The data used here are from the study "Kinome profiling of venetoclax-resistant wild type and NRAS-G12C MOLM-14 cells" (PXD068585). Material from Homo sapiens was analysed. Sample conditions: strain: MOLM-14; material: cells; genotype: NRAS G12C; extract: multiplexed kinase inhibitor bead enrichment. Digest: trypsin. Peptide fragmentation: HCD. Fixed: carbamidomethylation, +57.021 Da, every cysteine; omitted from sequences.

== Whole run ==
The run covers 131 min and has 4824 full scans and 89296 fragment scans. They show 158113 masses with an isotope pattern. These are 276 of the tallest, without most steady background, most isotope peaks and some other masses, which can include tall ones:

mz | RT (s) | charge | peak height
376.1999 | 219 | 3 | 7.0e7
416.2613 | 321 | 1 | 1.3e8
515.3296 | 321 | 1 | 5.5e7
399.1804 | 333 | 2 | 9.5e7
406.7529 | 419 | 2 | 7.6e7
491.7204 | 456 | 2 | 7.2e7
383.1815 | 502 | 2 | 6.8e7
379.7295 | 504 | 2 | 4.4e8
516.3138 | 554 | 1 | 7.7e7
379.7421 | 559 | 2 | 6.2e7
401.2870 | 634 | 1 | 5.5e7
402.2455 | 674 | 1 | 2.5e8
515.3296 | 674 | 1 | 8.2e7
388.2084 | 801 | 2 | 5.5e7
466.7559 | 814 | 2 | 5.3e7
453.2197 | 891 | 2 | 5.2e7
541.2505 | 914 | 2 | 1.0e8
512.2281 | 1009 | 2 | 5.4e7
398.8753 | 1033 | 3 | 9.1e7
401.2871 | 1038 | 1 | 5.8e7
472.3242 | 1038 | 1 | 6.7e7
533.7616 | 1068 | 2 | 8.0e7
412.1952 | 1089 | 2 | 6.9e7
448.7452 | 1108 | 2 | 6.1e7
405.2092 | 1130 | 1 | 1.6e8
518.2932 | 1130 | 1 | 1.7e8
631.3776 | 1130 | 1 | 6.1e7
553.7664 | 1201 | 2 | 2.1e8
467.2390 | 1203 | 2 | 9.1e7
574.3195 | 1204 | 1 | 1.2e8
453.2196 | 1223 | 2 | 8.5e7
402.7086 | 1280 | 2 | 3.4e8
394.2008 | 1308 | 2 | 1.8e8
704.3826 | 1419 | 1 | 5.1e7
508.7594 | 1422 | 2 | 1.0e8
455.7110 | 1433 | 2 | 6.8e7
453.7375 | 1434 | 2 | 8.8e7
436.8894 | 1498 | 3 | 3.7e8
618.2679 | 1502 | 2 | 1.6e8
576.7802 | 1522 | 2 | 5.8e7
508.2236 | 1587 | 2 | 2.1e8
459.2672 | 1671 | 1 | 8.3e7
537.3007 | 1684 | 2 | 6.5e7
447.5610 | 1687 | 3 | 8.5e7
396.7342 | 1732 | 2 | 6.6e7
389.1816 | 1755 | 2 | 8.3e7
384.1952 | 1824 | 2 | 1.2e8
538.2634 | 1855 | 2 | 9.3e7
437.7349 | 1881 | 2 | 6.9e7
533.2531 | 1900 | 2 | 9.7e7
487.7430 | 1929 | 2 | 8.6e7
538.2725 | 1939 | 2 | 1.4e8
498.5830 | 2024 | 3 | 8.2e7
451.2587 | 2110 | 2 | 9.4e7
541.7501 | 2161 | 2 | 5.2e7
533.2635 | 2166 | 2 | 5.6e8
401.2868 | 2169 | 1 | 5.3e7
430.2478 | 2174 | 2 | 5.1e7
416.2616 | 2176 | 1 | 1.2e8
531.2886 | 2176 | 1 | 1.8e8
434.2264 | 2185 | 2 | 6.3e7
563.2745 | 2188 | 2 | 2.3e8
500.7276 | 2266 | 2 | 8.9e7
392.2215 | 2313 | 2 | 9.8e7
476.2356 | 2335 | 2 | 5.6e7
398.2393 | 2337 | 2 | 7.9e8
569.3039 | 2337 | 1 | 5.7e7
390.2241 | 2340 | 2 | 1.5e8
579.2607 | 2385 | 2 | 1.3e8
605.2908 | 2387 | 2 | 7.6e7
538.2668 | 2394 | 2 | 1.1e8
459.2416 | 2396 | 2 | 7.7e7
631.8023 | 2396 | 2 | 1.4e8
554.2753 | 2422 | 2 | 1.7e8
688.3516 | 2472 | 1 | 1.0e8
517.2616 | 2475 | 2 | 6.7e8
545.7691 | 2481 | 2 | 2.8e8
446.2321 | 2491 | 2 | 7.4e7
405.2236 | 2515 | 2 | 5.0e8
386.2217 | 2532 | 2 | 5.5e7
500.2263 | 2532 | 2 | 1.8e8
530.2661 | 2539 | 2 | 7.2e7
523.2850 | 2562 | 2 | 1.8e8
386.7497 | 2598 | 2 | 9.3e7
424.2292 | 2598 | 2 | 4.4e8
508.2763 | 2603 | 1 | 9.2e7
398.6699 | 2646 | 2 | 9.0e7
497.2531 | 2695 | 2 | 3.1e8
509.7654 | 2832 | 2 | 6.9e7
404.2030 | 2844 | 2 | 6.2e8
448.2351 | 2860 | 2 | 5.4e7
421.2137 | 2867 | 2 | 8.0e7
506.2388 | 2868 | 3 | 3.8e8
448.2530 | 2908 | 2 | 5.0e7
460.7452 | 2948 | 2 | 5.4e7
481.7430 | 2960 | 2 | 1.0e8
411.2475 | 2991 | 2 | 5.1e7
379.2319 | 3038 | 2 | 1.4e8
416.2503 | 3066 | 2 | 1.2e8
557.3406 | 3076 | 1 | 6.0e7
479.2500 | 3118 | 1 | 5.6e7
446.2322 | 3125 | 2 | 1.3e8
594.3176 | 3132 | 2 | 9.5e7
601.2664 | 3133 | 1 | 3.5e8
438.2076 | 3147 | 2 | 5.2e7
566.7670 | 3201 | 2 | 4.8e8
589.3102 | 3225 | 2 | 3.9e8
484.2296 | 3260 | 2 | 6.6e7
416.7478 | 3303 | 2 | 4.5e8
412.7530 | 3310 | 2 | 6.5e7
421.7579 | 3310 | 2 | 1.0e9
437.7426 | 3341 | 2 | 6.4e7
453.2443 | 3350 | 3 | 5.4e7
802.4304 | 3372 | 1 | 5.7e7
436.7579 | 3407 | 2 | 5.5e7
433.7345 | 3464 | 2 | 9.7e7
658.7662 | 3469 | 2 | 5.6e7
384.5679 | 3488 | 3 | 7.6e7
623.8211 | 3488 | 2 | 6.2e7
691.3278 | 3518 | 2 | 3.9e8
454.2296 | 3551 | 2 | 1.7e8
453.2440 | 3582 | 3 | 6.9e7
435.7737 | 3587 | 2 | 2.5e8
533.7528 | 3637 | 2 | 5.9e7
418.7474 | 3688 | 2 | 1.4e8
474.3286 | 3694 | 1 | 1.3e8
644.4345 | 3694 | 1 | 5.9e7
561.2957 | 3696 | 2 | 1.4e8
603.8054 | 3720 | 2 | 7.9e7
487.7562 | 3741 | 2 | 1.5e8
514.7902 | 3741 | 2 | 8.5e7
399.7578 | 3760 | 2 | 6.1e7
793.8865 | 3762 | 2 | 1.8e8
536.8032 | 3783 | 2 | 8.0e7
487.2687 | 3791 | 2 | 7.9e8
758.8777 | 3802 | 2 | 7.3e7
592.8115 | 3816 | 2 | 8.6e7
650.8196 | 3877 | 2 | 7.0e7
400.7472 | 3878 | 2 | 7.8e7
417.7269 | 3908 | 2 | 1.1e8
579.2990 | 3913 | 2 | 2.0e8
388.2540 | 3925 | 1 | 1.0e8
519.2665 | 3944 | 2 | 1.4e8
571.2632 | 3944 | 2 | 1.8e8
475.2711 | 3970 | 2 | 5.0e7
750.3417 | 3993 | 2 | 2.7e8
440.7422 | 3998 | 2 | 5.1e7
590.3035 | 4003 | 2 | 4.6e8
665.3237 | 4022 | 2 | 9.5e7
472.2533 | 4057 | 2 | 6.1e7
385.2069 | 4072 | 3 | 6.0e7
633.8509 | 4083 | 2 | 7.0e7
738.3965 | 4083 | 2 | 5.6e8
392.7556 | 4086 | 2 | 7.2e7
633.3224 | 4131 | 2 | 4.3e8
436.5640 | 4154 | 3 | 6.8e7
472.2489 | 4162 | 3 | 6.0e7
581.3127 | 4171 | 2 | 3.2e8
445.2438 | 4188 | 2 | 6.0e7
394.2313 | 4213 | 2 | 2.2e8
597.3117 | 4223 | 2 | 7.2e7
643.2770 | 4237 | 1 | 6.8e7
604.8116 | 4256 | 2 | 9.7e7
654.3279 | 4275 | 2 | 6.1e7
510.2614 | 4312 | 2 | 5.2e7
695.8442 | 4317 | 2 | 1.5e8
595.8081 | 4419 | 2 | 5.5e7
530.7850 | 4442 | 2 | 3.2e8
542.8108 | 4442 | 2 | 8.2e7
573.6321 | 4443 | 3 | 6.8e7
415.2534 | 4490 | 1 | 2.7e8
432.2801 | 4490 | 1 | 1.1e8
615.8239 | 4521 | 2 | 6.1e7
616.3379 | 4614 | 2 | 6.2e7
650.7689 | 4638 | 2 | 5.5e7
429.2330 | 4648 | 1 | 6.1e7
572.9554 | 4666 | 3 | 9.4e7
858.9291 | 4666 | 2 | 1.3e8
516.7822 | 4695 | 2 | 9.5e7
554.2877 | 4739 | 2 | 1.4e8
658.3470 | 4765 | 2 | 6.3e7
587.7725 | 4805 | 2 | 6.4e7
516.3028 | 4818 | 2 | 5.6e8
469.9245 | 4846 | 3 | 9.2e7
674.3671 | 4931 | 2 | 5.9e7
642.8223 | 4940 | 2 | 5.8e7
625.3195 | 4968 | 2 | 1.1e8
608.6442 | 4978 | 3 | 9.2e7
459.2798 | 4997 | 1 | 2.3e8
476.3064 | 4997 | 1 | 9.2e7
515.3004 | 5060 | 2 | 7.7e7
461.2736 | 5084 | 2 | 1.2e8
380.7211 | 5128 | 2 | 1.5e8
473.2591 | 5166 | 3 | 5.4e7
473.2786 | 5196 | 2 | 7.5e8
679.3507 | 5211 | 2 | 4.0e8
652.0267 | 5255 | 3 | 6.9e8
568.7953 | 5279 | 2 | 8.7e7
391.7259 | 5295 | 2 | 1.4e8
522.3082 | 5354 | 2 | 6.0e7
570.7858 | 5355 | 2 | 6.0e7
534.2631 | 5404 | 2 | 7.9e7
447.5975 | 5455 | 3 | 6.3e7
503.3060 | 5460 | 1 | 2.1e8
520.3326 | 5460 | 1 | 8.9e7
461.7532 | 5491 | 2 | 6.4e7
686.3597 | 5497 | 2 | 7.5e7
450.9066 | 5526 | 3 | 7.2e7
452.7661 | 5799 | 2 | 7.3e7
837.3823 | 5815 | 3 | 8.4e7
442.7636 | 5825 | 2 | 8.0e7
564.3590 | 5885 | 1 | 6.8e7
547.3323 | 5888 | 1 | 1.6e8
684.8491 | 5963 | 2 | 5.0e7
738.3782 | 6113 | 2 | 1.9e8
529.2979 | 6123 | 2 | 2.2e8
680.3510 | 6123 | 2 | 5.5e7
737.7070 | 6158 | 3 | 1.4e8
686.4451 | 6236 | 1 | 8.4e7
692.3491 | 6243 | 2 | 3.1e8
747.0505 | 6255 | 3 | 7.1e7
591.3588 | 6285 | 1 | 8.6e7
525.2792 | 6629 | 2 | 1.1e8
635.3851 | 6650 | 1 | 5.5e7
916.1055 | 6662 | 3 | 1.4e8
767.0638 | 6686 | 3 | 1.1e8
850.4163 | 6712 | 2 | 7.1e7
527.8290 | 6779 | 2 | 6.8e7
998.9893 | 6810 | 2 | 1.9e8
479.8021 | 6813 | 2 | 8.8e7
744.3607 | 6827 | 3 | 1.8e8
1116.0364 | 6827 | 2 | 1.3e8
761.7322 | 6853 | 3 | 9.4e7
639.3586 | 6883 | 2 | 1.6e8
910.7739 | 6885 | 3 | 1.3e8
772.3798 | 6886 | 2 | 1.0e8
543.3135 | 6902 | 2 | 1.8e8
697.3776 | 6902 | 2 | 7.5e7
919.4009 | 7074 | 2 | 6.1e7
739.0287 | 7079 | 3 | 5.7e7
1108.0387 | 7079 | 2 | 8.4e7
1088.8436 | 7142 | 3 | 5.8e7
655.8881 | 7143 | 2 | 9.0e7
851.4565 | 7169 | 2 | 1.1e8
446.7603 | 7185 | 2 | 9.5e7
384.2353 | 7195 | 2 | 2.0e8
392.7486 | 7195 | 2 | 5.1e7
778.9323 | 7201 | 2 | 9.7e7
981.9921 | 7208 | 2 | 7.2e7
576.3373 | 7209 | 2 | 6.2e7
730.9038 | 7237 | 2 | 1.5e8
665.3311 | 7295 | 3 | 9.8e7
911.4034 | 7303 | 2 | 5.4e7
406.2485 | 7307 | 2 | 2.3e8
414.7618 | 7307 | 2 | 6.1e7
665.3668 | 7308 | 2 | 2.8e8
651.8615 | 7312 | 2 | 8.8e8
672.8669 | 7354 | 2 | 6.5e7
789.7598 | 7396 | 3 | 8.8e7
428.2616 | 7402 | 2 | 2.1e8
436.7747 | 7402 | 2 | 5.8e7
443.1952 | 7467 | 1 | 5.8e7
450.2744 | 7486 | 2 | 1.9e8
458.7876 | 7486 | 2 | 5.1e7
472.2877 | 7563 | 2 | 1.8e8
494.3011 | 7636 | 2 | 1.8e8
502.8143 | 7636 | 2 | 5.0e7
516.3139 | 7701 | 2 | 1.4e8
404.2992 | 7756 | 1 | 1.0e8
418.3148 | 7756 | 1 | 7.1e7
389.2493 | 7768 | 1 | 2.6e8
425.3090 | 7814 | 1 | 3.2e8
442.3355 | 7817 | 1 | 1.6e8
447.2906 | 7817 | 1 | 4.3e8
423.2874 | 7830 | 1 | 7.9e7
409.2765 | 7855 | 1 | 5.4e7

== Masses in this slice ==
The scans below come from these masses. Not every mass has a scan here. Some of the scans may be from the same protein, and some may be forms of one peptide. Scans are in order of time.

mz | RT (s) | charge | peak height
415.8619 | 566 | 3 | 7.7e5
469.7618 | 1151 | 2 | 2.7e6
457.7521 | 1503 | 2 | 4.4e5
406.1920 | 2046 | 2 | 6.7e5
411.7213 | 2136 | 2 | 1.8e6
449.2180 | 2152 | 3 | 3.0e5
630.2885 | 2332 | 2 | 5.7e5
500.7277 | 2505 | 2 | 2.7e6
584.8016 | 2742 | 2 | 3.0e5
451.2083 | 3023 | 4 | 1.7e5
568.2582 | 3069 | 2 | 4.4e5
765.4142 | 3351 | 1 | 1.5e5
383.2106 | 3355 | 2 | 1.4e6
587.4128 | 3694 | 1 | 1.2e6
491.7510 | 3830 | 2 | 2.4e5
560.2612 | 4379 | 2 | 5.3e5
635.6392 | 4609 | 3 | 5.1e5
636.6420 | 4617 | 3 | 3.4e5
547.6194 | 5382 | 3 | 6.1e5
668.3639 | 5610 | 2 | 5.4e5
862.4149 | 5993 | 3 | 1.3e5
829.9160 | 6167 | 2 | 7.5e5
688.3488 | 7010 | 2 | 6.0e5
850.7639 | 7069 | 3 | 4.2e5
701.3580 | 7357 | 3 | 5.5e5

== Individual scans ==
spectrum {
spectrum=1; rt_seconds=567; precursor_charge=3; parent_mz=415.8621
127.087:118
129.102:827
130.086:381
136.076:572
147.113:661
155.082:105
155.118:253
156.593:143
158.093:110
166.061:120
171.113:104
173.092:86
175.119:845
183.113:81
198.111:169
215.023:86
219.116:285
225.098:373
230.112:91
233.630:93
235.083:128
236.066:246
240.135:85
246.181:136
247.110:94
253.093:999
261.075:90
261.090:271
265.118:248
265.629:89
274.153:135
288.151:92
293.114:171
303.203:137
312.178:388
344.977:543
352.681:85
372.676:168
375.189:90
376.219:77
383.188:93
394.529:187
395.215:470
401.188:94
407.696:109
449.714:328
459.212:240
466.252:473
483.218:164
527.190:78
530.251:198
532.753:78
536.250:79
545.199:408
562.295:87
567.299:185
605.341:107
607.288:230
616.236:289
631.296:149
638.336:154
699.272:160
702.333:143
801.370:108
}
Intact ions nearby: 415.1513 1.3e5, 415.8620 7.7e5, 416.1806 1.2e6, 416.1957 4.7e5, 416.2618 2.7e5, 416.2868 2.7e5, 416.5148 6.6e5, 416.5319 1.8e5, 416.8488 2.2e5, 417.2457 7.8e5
Interpreted peaks: 147.113 y1 | 376.219 y3 | 536.250 y4 | 607.288 y5 | 372.676 y6(2+) | 801.370 y7 | 401.188 y7(2+) | 449.714 y8(2+) | 247.110 b2 | 129.102 y1-H2O | 130.086 y1-NH3 | 183.113 b2-CH4SO | 219.116 a2 | 394.529 p-CH4SO(3+)
Leading candidate: M(+15.99)VTPGHACTQK (confidence 99%)

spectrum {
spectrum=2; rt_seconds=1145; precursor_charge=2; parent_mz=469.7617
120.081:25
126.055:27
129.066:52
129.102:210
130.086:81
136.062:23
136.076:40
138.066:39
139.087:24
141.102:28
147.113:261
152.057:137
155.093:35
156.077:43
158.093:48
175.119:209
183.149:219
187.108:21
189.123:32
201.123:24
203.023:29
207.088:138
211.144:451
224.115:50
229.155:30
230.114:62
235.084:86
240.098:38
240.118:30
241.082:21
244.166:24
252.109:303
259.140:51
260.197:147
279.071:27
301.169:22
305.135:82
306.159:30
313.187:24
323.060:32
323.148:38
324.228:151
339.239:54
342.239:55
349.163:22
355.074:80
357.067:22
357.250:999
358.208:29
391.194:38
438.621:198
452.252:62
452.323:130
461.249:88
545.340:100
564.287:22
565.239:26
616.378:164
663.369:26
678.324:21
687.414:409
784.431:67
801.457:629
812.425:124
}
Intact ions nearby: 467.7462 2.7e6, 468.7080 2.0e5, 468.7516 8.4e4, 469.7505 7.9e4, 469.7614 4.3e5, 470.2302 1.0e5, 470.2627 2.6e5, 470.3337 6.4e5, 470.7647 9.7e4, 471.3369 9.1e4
Interpreted peaks: 175.119 y1 | 545.340 y5 | 616.378 y6 | 687.414 y7 | 801.457 y8 | 252.109 b2 | 323.148 b3 | 564.287 b6 | 158.093 y1-NH3 | 259.140 y2-NH3 | 358.208 y3-NH3 | 784.431 y8-NH3 | 235.084 b2-NH3 | 305.135 b3-H2O | 224.115 a2 | 461.249 p-NH3(2+) | 313.187 internal AAGL
Leading candidate: HNAAGLVTR (confidence 99%)

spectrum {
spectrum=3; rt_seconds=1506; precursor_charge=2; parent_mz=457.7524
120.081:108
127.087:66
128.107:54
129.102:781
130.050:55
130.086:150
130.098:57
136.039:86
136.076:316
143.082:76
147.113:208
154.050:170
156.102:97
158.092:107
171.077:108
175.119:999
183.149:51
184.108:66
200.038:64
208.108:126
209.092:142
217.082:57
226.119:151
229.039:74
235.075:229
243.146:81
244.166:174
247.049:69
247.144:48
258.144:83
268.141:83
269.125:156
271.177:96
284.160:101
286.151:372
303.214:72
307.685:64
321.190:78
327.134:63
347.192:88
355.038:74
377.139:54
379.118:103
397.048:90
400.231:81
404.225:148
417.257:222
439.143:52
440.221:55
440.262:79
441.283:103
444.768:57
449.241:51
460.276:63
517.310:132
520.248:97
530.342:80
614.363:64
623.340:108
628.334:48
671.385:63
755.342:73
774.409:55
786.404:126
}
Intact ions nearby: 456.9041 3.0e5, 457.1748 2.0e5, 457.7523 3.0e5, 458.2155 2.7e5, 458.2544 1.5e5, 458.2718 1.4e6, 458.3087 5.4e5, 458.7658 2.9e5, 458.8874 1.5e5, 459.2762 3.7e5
Interpreted peaks: 147.113 y1 | 347.192 y3 | 460.276 y4 | 623.340 y5 | 786.404 y6 | 129.102 y1-H2O | 130.086 y1-NH3 | 258.144 y2-H2O | 449.241 p-NH3(2+) | 136.076 imm Y
Leading candidate: KYYLAEK (confidence 90%)

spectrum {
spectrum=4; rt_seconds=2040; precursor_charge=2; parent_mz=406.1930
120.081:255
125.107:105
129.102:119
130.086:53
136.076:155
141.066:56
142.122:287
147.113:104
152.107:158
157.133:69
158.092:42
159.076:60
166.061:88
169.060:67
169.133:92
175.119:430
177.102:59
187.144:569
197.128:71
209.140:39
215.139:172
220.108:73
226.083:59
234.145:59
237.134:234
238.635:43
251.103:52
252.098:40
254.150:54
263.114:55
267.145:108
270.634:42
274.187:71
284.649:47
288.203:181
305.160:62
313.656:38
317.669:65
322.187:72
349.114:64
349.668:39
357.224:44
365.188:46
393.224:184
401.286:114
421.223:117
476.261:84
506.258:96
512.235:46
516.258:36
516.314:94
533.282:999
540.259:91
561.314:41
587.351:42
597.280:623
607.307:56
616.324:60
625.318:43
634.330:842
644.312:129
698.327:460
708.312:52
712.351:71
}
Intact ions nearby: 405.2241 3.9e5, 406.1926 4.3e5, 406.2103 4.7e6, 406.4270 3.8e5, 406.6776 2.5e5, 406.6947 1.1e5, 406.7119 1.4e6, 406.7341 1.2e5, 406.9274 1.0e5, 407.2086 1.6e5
Interpreted peaks: 175.119 y1 | 274.187 y2 | 421.223 y3 | 284.649 y4(2+) | 625.318 y5 | 158.092 y1-NH3 | 357.224 y3-CH4SO | 561.314 y5-CH4SO | 169.060 b2-H2O | 226.083 b3-H2O | 159.076 a2 | 120.081 imm F
Leading candidate: EGGFM(+15.99)VR (confidence 90%)

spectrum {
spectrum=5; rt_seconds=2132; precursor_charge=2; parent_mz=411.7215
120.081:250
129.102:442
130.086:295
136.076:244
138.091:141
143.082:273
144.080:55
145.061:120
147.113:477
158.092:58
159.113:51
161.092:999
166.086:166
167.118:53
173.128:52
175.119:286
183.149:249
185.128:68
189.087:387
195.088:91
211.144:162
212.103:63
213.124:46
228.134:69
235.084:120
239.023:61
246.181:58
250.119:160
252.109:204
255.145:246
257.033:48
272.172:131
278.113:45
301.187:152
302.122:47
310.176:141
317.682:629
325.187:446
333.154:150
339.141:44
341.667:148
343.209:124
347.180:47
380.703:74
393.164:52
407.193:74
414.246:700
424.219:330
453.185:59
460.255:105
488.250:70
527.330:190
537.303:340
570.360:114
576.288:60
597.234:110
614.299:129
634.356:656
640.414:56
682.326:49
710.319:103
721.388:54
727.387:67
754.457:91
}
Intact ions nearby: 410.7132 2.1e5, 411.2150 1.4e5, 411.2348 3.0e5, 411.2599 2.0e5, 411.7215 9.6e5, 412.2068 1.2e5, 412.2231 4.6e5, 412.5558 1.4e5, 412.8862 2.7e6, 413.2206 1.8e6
Interpreted peaks: 147.113 y1 | 310.176 y2 | 424.219 y3 | 537.303 y4 | 634.356 y5 | 317.682 y5(2+) | 721.388 y6 | 189.087 b2 | 129.102 y1-H2O | 130.086 y1-NH3 | 407.193 y3-NH3 | 161.092 a2 | 325.187 internal PLN | 488.250 internal PLNY | 136.076 imm Y
Leading candidate: TSPLNYK (confidence 99%)

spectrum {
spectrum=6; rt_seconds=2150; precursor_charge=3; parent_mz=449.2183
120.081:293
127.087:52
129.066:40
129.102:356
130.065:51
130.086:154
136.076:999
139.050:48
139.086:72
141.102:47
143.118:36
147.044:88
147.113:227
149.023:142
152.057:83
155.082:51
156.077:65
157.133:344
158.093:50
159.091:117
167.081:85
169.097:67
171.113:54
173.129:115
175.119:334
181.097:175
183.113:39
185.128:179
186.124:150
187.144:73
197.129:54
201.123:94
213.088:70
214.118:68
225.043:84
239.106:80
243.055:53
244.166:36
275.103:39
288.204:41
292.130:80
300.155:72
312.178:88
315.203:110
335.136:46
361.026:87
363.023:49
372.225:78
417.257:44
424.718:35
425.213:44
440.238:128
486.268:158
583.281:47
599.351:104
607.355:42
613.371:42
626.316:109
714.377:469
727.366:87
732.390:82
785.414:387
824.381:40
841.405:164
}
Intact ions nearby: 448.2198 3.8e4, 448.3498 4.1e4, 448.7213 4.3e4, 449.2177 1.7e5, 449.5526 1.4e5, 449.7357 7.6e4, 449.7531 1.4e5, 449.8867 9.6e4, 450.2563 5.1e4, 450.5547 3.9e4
Interpreted peaks: 175.119 y1 | 312.178 y2 | 440.238 y3 | 626.316 y4 | 727.366 y5 | 841.405 y6 | 292.130 b2 | 158.093 y1-NH3 | 824.381 y6-NH3 | 583.281 y9-NH3(2+) | 275.103 b2-NH3 | 136.076 imm Y | 159.091 imm W
Leading candidate: YQNVNTWQHR (confidence 99%)
Probably co-isolated: LADINGPAK, charge 2, m/z 449.75; its peaks: 147.113 y1 | 185.128 b2 | 300.155 b3 | 315.203 y3 | 372.225 y4 | 486.268 y5 | 599.351 y6 | 714.377 y7 | 785.414 y8

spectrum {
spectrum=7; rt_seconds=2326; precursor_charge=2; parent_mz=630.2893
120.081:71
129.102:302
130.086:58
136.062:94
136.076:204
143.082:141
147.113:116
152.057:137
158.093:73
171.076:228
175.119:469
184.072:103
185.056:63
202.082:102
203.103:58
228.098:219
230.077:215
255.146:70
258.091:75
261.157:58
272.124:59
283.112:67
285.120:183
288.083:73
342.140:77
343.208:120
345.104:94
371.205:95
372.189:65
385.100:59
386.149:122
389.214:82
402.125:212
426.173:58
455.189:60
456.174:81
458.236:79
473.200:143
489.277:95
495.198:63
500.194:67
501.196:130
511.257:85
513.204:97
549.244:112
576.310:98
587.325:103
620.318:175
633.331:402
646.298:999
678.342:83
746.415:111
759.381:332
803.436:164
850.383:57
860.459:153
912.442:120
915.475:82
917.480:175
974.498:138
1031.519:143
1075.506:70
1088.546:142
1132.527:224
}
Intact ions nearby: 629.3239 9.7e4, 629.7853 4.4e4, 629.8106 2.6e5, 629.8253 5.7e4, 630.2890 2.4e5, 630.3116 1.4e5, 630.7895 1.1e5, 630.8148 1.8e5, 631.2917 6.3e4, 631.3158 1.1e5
Interpreted peaks: 147.113 y1 | 261.157 y2 | 389.214 y3 | 549.244 y4 | 646.298 y5 | 759.381 y6 | 915.475 y8 | 458.236 y8(2+) | 230.077 b2 | 345.104 b3 | 402.125 b4 | 501.196 b5 | 129.102 y1-H2O | 130.086 y1-NH3 | 371.205 y3-H2O | 372.189 y3-NH3 | 385.100 b4-NH3 | 202.082 a2 | 473.200 a5 | 272.124 internal DGV | 288.083 internal DDG | 386.149 internal PCQ | 500.194 internal PCQN
Leading candidate: NDDGVIPCQNK (confidence 99%)

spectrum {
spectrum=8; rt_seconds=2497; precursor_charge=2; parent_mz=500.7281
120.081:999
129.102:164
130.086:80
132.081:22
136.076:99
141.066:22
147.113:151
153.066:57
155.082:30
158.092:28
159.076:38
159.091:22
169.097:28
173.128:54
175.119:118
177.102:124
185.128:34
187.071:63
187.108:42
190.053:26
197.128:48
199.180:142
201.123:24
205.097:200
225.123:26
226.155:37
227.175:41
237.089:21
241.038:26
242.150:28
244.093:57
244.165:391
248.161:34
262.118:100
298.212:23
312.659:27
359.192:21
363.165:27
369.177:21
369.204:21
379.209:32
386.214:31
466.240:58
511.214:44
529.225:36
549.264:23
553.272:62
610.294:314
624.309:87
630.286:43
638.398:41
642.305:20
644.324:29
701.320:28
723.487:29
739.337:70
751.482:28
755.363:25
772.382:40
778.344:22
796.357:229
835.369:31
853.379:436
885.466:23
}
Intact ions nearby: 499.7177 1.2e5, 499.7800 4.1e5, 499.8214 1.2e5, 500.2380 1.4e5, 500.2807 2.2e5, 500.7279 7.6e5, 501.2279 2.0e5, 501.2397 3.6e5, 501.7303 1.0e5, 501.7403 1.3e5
Interpreted peaks: 175.119 y1 | 379.209 y3 | 466.240 y4 | 553.272 y5 | 610.294 y6 | 739.337 y7 | 796.357 y8 | 853.379 y9 | 205.097 b2 | 262.118 b3 | 158.092 y1-NH3 | 778.344 y8-H2O | 835.369 y9-H2O | 177.102 a2 | 159.076 internal GE-CO | 187.071 internal GE | 244.093 internal GGE | 120.081 imm F
Leading candidate: FGGEGSSGFR (confidence 99%)
Probably co-isolated: ILQEGVDPK, charge 2, m/z 499.78; its peaks: 147.113 y1 | 227.175 b2 | 244.165 y2 | 359.192 y3 | 644.324 y6 | 772.382 y7 | 885.466 y8

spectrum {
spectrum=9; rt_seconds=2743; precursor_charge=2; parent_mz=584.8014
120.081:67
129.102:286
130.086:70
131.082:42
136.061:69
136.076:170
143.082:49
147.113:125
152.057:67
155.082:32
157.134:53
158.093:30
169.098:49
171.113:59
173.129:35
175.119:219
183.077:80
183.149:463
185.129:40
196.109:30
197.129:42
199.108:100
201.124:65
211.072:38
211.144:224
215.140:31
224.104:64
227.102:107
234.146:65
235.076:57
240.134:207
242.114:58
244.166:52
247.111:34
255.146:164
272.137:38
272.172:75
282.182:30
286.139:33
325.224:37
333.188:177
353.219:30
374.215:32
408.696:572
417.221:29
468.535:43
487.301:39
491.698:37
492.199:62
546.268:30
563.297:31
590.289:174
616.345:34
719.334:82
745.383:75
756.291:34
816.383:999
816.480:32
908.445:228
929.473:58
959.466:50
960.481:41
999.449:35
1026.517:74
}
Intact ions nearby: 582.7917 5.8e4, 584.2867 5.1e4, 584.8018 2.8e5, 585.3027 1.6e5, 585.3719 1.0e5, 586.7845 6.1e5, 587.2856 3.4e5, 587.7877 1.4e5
Interpreted peaks: 175.119 y1 | 333.188 y3 | 590.289 y6 | 719.334 y7 | 816.383 y8 | 408.696 y8(2+) | 929.473 y9 | 1026.517 y10 | 143.082 b2 | 240.134 b3 | 353.219 b4 | 158.093 y1-NH3 | 325.224 a4 | 169.098 internal AP | 183.149 internal PL-CO | 199.108 internal PE-CO | 211.144 internal PL | 227.102 internal PE | 282.182 internal APL
Leading candidate: AAPLPEAADGTR (confidence 99%)

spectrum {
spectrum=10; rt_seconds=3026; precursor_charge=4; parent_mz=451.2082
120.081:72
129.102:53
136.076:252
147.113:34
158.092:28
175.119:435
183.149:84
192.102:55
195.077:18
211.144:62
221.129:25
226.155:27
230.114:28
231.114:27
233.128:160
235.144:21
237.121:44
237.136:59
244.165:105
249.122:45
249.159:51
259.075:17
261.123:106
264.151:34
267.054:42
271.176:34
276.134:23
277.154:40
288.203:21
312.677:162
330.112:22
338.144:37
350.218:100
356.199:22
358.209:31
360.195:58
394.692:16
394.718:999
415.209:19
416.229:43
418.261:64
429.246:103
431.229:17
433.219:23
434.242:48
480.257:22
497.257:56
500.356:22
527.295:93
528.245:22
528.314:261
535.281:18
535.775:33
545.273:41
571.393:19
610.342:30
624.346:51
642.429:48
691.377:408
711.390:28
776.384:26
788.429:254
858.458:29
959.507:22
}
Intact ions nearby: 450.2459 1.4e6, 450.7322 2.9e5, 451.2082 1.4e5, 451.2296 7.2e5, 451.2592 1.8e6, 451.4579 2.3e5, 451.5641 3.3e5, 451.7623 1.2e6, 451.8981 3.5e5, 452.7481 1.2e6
Interpreted peaks: 175.119 y1 | 776.384 y6 | 158.092 y1-NH3 | 120.081 imm F | 136.076 imm Y
Leading candidate: QSTVDPTHCPYGHFR (confidence 50%)

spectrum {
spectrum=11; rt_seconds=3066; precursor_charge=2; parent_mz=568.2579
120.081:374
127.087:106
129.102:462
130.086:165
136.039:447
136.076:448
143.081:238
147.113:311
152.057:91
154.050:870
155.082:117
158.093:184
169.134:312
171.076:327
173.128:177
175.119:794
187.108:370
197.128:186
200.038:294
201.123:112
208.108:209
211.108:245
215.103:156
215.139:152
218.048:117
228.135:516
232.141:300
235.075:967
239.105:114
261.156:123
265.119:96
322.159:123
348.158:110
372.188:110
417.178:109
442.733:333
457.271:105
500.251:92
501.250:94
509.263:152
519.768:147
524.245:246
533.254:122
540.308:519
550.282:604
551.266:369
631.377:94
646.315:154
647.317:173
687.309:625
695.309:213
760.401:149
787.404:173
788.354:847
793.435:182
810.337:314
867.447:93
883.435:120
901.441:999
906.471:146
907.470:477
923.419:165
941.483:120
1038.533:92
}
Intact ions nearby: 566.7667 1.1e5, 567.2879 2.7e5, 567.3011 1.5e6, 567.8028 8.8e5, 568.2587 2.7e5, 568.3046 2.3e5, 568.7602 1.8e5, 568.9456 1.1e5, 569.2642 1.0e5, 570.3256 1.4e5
Interpreted peaks: 175.119 y1 | 232.141 y2 | 524.245 y4 | 687.309 y5 | 788.354 y6 | 901.441 y7 | 235.075 b2 | 348.158 b3 | 158.093 y1-NH3 | 883.435 y7-H2O | 171.076 b2-CH4SO | 136.076 imm Y
Leading candidate: SM(+15.99)LTYYEGR (confidence 99%)

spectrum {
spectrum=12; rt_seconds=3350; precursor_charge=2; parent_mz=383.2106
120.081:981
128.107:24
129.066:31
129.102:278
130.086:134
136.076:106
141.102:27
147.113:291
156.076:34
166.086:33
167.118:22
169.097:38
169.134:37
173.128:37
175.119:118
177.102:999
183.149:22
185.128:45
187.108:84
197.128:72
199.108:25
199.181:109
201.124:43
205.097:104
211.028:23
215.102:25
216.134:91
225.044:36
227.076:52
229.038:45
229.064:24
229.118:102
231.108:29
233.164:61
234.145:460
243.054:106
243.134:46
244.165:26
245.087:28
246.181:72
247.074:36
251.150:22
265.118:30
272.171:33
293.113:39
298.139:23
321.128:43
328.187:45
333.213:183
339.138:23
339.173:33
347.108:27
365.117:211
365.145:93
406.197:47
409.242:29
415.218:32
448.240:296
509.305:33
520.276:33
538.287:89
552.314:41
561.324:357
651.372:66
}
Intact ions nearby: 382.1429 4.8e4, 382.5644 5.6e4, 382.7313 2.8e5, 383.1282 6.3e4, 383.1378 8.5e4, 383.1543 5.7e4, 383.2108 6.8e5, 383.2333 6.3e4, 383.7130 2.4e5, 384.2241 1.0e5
Interpreted peaks: 147.113 y1 | 234.145 y2 | 333.213 y3 | 448.240 y4 | 561.324 y5 | 205.097 b2 | 129.102 y1-H2O | 130.086 y1-NH3 | 216.134 y2-H2O | 177.102 a2 | 169.097 internal VS-H2O | 187.108 internal VS | 201.124 internal ID-CO | 215.102 internal DV | 229.118 internal ID | 328.187 internal IDV | 415.218 internal IDVS | 120.081 imm F
Leading candidate: GFIDVSK (confidence 95%)

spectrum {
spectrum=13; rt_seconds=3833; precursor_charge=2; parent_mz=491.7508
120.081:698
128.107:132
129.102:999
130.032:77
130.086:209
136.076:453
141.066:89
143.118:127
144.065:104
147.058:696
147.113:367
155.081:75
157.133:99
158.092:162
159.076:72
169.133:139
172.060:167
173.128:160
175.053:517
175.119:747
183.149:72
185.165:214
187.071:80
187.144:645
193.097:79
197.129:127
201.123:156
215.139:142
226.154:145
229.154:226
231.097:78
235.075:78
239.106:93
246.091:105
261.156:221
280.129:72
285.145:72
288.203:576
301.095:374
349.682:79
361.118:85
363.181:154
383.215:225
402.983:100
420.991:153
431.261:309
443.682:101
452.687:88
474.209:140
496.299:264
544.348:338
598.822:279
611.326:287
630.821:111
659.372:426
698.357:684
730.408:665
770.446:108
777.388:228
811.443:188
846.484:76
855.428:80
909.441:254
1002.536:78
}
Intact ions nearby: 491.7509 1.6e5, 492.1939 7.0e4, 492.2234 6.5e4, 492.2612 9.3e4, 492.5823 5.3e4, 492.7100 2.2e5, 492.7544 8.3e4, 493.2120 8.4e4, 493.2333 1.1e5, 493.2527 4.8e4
Interpreted peaks: 175.119 y1 | 383.215 y3 | 496.299 y4 | 611.326 y5 | 698.357 y6 | 349.682 y6(2+) | 811.443 y7 | 172.060 b1 | 285.145 b2 | 158.092 y1-NH3 | 144.065 a1
Leading candidate: (+42.01)-ELSDIAHR (confidence 85%)

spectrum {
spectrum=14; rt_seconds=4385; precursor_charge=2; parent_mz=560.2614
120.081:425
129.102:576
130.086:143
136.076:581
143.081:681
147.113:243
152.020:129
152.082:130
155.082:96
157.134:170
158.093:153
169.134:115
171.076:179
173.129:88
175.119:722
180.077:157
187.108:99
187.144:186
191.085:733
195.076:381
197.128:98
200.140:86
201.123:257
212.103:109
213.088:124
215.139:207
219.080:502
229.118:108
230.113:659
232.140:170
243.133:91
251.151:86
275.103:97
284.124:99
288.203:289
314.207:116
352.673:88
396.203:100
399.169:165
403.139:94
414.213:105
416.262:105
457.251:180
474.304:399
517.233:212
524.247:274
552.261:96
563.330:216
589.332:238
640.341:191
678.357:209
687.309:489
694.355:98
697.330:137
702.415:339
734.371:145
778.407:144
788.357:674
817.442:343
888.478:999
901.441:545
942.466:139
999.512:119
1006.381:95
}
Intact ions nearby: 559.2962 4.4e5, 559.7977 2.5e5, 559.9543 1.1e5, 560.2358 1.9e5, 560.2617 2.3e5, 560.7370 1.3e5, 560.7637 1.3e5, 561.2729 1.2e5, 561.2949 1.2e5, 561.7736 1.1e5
Compared with scan 11, this peptide measures about 15.99 Da lighter. The peaks in common include scan 11's y1, y2, y4, y5, y6 and y7. Moved by the same mass: scan 11's b2 to 219.080.
Interpreted peaks: 175.119 y1 | 232.140 y2 | 524.247 y4 | 687.309 y5 | 788.357 y6 | 901.441 y7 | 219.080 b2 | 158.093 y1-NH3 | 191.085 a2 | 136.076 imm Y
Leading candidate: SMLTYYEGR (confidence 99%)

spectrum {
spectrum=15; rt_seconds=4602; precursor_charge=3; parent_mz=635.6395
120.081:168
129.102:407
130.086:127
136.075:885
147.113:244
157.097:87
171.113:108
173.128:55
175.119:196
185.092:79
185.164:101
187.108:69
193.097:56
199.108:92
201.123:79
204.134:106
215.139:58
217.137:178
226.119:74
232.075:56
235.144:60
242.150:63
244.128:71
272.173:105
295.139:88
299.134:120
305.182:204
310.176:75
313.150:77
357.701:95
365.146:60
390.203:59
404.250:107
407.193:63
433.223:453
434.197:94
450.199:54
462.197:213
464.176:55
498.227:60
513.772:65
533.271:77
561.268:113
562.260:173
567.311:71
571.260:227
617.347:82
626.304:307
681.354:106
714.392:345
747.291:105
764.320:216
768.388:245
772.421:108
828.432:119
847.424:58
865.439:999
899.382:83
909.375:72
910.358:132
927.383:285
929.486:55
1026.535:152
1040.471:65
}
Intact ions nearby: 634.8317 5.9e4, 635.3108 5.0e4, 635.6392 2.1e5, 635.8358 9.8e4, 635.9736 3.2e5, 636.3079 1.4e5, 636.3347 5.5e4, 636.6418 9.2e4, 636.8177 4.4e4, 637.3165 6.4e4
Interpreted peaks: 147.113 y1 | 204.134 y2 | 305.182 y3 | 404.250 y4 | 567.311 y5 | 681.354 y6 | 768.388 y7 | 865.439 y8 | 433.223 y8(2+) | 244.128 b2 | 407.193 b3 | 764.320 b7 | 927.383 b8 | 1040.471 b9 | 129.102 y1-H2O | 130.086 y1-NH3 | 187.108 y2-NH3 | 847.424 y8-H2O | 226.119 b2-H2O | 747.291 b7-NH3 | 909.375 b8-H2O | 910.358 b8-NH3 | 899.382 a8 | 157.097 internal PS-CO | 173.128 internal VT-CO | 185.092 internal PS | 201.123 internal VT | 299.134 internal PSN | 365.146 internal SNY | 462.197 internal PSNY | 464.176 internal YGNE | 561.268 internal PSNYV | 136.075 imm Y
Leading candidate: DKYGNEGYIPSNYVTGK (confidence 99%)

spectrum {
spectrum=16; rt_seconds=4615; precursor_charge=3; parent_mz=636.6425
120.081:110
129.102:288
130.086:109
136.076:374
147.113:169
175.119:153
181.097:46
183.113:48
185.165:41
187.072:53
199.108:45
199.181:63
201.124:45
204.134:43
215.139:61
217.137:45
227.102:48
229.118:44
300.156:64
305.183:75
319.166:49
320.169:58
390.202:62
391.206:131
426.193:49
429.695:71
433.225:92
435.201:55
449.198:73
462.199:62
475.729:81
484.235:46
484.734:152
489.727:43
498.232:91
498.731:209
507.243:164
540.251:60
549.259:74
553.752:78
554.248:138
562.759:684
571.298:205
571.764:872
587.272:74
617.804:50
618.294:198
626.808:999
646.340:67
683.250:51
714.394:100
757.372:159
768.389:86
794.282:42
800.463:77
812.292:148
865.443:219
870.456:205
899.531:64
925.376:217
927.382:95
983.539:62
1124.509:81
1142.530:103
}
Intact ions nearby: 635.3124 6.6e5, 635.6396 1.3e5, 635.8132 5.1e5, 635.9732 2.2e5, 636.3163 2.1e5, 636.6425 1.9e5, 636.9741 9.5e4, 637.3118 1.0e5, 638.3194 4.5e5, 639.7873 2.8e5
Interpreted peaks: 147.113 y1 | 204.134 y2 | 305.183 y3 | 768.389 y7 | 865.443 y8 | 433.225 y8(2+) | 571.298 y10(2+) | 927.382 b8 | 129.102 y1-H2O | 130.086 y1-NH3 | 227.102 b2-NH3 | 136.076 imm Y
Leading candidate: DKYGNEGYIPSNYVTGK via the M+3 peak (confidence 90%)

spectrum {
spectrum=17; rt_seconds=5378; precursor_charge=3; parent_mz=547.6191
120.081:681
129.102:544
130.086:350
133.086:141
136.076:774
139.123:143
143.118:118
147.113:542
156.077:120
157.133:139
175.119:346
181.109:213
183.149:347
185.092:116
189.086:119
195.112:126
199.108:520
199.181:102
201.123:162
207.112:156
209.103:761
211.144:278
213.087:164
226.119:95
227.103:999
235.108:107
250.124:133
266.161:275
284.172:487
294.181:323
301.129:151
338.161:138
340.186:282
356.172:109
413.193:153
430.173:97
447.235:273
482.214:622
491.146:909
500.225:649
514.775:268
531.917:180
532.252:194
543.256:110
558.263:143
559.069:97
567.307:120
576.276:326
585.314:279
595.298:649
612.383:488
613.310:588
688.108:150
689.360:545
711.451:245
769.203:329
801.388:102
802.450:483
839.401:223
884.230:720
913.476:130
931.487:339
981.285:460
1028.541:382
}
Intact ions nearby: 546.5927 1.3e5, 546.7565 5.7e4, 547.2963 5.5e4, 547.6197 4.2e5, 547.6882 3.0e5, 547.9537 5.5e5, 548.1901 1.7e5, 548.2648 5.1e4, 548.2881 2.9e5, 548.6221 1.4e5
Interpreted peaks: 147.113 y1 | 284.172 y2 | 447.235 y3 | 576.276 y4 | 689.360 y5 | 802.450 y6 | 931.487 y7 | 1028.541 y8 | 514.775 y8(2+) | 209.103 b2 | 356.172 b3 | 413.193 b4 | 500.225 b5 | 613.310 b6 | 839.401 b8 | 129.102 y1-H2O | 130.086 y1-NH3 | 266.161 y2-H2O | 558.263 y4-H2O | 913.476 y7-H2O | 338.161 b3-H2O | 482.214 b5-H2O | 595.298 b6-H2O | 181.109 a2 | 585.314 a6 | 183.149 internal IP-CO | 199.108 internal PE-CO | 201.123 internal SI | 211.144 internal IP | 227.103 internal PE | 301.129 internal YH | 340.186 internal IPE | 430.173 internal EYH | 543.256 internal IEYH | 120.081 imm F | 136.076 imm Y
Leading candidate: HAFGSIPEIIEYHK (confidence 99%)

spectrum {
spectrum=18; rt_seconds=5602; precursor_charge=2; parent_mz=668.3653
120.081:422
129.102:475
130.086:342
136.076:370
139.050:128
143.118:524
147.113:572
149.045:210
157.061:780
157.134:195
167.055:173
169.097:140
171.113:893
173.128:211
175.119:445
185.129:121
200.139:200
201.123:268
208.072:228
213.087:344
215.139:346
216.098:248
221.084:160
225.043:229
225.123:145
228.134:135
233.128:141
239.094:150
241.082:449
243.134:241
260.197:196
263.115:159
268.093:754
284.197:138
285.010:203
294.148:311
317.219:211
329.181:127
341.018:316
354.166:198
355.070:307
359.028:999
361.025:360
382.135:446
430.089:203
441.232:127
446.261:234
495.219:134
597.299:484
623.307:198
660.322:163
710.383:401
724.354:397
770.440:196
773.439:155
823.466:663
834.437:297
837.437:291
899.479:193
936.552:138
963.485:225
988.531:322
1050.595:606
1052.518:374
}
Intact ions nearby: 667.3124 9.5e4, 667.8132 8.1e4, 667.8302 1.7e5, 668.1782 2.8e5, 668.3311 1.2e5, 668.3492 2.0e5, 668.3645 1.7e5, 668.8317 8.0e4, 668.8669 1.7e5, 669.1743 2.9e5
Interpreted peaks: 147.113 y1 | 294.148 y2 | 623.307 y5 | 724.354 y6 | 837.437 y7 | 171.113 b2 | 284.197 b3 | 129.102 y1-H2O | 130.086 y1-NH3 | 354.166 y6-NH3(2+) | 773.439 y7-CH4SO | 988.531 y9-CH4SO | 143.118 a2 | 329.181 internal LSQ
Leading candidate: VALSQLTSLEM(+15.99)K (confidence 99%)

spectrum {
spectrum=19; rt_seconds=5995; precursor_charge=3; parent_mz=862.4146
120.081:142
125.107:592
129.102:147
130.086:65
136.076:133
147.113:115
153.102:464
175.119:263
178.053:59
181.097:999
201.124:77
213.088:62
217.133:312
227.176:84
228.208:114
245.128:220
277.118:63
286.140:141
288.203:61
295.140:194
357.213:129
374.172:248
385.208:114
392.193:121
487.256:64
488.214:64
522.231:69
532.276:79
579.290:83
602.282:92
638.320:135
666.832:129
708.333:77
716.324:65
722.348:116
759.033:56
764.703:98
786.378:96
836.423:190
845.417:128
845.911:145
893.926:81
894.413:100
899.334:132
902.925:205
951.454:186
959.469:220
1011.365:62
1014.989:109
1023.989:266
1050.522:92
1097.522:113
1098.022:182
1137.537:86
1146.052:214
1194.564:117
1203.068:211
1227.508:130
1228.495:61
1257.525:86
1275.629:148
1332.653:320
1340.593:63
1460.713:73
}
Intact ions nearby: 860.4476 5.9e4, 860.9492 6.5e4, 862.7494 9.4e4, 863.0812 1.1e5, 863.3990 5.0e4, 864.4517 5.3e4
Interpreted peaks: no assignments
Leading candidate: unassigned

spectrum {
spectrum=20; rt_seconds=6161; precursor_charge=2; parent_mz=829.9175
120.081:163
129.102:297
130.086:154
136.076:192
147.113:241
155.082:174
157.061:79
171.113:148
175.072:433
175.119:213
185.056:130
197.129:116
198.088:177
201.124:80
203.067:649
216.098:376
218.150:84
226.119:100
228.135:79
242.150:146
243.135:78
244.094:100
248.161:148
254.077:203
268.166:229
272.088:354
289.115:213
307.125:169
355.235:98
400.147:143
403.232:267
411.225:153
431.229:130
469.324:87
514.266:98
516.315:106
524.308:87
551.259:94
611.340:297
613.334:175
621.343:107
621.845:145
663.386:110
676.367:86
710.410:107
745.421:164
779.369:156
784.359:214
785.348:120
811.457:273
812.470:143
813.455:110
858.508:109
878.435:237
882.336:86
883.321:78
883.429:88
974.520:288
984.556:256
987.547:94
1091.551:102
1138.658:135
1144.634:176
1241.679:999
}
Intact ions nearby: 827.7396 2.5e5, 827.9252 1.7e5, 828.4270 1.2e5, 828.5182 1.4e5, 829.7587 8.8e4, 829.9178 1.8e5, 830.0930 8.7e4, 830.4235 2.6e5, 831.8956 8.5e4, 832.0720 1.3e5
Interpreted peaks: 147.113 y1 | 248.161 y2 | 411.225 y3 | 524.308 y4 | 611.340 y5 | 710.410 y6 | 811.457 y7 | 974.520 y8 | 1144.634 y10 | 1241.679 y11 | 621.343 y11(2+) | 203.067 b2 | 129.102 y1-H2O | 130.086 y1-NH3 | 676.367 y12-H2O(2+) | 185.056 b2-H2O | 272.088 b3-H2O | 400.147 b4-H2O | 175.072 a2 | 155.082 internal PG | 171.113 internal GL | 198.088 internal SQ-H2O | 201.124 internal TV | 216.098 internal SQ | 226.119 internal QP | 268.166 internal PGL | 431.229 internal PGLY | 136.076 imm Y | 621.845 y11(2+)+i
Leading candidate: DSSQPGLYTVSLYTK (confidence 99%)

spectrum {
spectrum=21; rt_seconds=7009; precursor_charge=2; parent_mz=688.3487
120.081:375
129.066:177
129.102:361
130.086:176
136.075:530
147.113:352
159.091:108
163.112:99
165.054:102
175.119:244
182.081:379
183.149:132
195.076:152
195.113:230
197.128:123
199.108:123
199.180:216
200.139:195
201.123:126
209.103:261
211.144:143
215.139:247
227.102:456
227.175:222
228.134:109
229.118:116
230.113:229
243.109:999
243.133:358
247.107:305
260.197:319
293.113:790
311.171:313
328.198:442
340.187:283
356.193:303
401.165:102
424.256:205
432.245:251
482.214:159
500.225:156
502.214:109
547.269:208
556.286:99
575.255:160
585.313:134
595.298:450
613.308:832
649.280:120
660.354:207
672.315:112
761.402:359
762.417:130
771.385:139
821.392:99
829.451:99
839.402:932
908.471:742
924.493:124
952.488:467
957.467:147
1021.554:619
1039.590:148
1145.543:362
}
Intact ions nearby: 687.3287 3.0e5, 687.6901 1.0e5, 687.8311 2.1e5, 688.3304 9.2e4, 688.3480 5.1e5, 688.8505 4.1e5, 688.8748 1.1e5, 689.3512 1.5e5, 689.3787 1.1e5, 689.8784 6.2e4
Against scan 17, this peptide measures about 265.15 Da lighter. The peaks in common include that scan's b2, b5, b6 and b8. Moved by the same mass: scan 17's y3 to 182.081 (y1 here).
Interpreted peaks: 182.081 y1 | 209.103 b2 | 500.225 b5 | 613.308 b6 | 839.402 b8 | 952.488 b9 | 293.113 y2-H2O | 482.214 b5-H2O | 595.298 b6-H2O | 821.392 b8-H2O | 585.313 a6 | 924.493 a9 | 340.187 internal IPE | 120.081 imm F | 136.075 imm Y
Leading candidate: HAFGSIPEIIEY (confidence 99%)

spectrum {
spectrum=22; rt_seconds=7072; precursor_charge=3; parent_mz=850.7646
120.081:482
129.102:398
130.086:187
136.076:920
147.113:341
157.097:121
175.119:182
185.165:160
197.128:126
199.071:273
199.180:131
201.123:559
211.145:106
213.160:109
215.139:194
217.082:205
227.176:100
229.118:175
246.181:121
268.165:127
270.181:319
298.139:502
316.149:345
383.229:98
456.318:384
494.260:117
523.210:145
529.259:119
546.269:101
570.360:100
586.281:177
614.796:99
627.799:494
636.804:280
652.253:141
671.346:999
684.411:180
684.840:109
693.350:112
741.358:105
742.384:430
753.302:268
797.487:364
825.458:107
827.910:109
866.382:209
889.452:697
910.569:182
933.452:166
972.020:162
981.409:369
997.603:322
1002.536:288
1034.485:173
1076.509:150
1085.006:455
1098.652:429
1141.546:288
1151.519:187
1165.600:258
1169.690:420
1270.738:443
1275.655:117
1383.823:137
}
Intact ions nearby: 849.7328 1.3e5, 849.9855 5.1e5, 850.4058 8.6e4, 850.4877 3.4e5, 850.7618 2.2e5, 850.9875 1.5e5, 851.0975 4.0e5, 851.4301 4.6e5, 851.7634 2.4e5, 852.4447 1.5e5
Interpreted peaks: 175.119 y1 | 671.346 y6 | 742.384 y7 | 889.452 y8 | 1002.536 y9 | 1165.600 y10 | 529.259 b9(2+) | 586.281 b10(2+) | 636.804 b11(2+) | 693.350 b12(2+) | 627.799 b11-H2O(2+) | 120.081 imm F | 136.076 imm Y
Leading candidate: YPFQVVHDANTLYIFAPSPQSR (confidence 90%)
Probably co-isolated: ESVLTATSILNNPIVK, charge 2, m/z 849.99; its peaks: 147.113 y1 | 217.082 b2 | 246.181 y2 | 316.149 b3 | 456.318 y4 | 570.360 y5 | 797.487 y7 | 910.569 y8 | 997.603 y9 | 1098.652 y10 | 1169.690 y11 | 1270.738 y12 | 1383.823 y13

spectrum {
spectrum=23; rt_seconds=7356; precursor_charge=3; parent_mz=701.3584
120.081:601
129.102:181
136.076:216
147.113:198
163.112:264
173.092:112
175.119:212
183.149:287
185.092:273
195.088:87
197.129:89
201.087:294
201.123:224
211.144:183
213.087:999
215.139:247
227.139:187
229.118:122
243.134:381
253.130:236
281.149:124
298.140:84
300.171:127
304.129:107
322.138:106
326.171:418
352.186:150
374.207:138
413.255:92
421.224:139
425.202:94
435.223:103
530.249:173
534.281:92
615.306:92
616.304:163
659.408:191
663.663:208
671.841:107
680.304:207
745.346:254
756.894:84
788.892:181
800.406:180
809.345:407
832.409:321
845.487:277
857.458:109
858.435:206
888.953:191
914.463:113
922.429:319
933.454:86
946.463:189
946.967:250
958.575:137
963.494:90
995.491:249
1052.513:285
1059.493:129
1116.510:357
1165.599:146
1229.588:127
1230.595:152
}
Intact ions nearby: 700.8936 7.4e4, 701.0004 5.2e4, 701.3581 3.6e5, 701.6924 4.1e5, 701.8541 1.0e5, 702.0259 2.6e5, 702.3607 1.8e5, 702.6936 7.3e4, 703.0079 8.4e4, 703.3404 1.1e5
Interpreted peaks: 175.119 y1 | 421.224 y3 | 680.304 y6 | 809.345 y7 | 922.429 y8 | 1059.493 y9 | 530.249 y9(2+) | 1116.510 y10 | 1229.588 y11 | 615.306 y11(2+) | 671.841 y12(2+) | 788.892 y14(2+) | 832.409 y15(2+) | 888.953 y16(2+) | 946.463 y17(2+) | 663.663 y18(3+) | 211.144 b2 | 326.171 b3 | 616.304 y6-CH4SO | 745.346 y7-CH4SO | 858.435 y8-CH4SO | 995.491 y9-CH4SO | 1052.513 y10-CH4SO | 1165.599 y11-CH4SO | 756.894 y14-CH4SO(2+) | 800.406 y15-CH4SO(2+) | 914.463 y17-CH4SO(2+) | 183.149 a2 | 304.129 internal SSF-H2O | 322.138 internal SSF | 435.223 internal ISSF | 120.081 imm F | 946.967 y17(2+)+i | 1230.595 y11+i
Leading candidate: IPDISSFLLGHIEGSDM(+15.99)VR (confidence 99%)

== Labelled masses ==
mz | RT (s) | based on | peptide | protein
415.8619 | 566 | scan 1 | M(+15.99)VTPGHACTQK | ALDOA
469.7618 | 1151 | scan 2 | HNAAGLVTR | TEC
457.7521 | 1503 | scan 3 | KYYLAEK | TEC
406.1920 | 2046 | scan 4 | EGGFM(+15.99)VR | TEC
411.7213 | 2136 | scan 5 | TSPLNYK | TEC
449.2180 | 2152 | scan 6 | YQNVNTWQHR | POMK
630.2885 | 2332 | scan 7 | NDDGVIPCQNK | TEC
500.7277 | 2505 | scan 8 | FGGEGSSGFR | TEC
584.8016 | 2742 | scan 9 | AAPLPEAADGTR | KSR1
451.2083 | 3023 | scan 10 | QSTVDPTHCPYGHFR (only a guess) | POMK, if the peptide is right
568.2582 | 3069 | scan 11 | SM(+15.99)LTYYEGR | TEC
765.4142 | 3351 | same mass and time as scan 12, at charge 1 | GFIDVSK | TEC
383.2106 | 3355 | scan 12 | GFIDVSK | TEC
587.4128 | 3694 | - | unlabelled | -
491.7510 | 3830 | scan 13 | (+42.01)-ELSDIAHR | ALDOA
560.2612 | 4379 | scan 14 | SMLTYYEGR | TEC
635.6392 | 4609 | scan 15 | DKYGNEGYIPSNYVTGK | TEC
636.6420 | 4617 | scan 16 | DKYGNEGYIPSNYVTGK via the M+3 peak | TEC
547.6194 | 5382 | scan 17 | HAFGSIPEIIEYHK | TEC
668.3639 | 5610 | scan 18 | VALSQLTSLEM(+15.99)K | POMK
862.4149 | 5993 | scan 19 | unlabelled | -
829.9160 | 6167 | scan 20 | DSSQPGLYTVSLYTK | TEC
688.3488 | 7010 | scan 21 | HAFGSIPEIIEY | TEC
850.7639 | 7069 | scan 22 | YPFQVVHDANTLYIFAPSPQSR | TEC
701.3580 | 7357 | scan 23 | IPDISSFLLGHIEGSDM(+15.99)VR | POMK

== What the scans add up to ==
- Scans 1 and 13: 2 peptides of Fructose-bisphosphate aldolase A (ALDOA, P04075). These scans cover residues 15-22 and 233-243 of its 364 residues.
- Scans 2, 3, 4, 5, 7, 8, 11, 12, 14, 15, 16, 17, 20, 21 and 22: 13 peptides of Tyrosine-protein kinase Tec (TEC, P42680). These scans cover residues 21-27, 36-44, 52-58, 67-99, 221-237, 267-298 and 311-340 of its 631 residues.
- Scans 6, 18 and 23: 3 peptides of Protein O-mannose kinase (POMK, Q9H5K3). These scans cover residues 105-116, 169-178 and 285-303 of its 350 residues. Scan 10 may belong here too.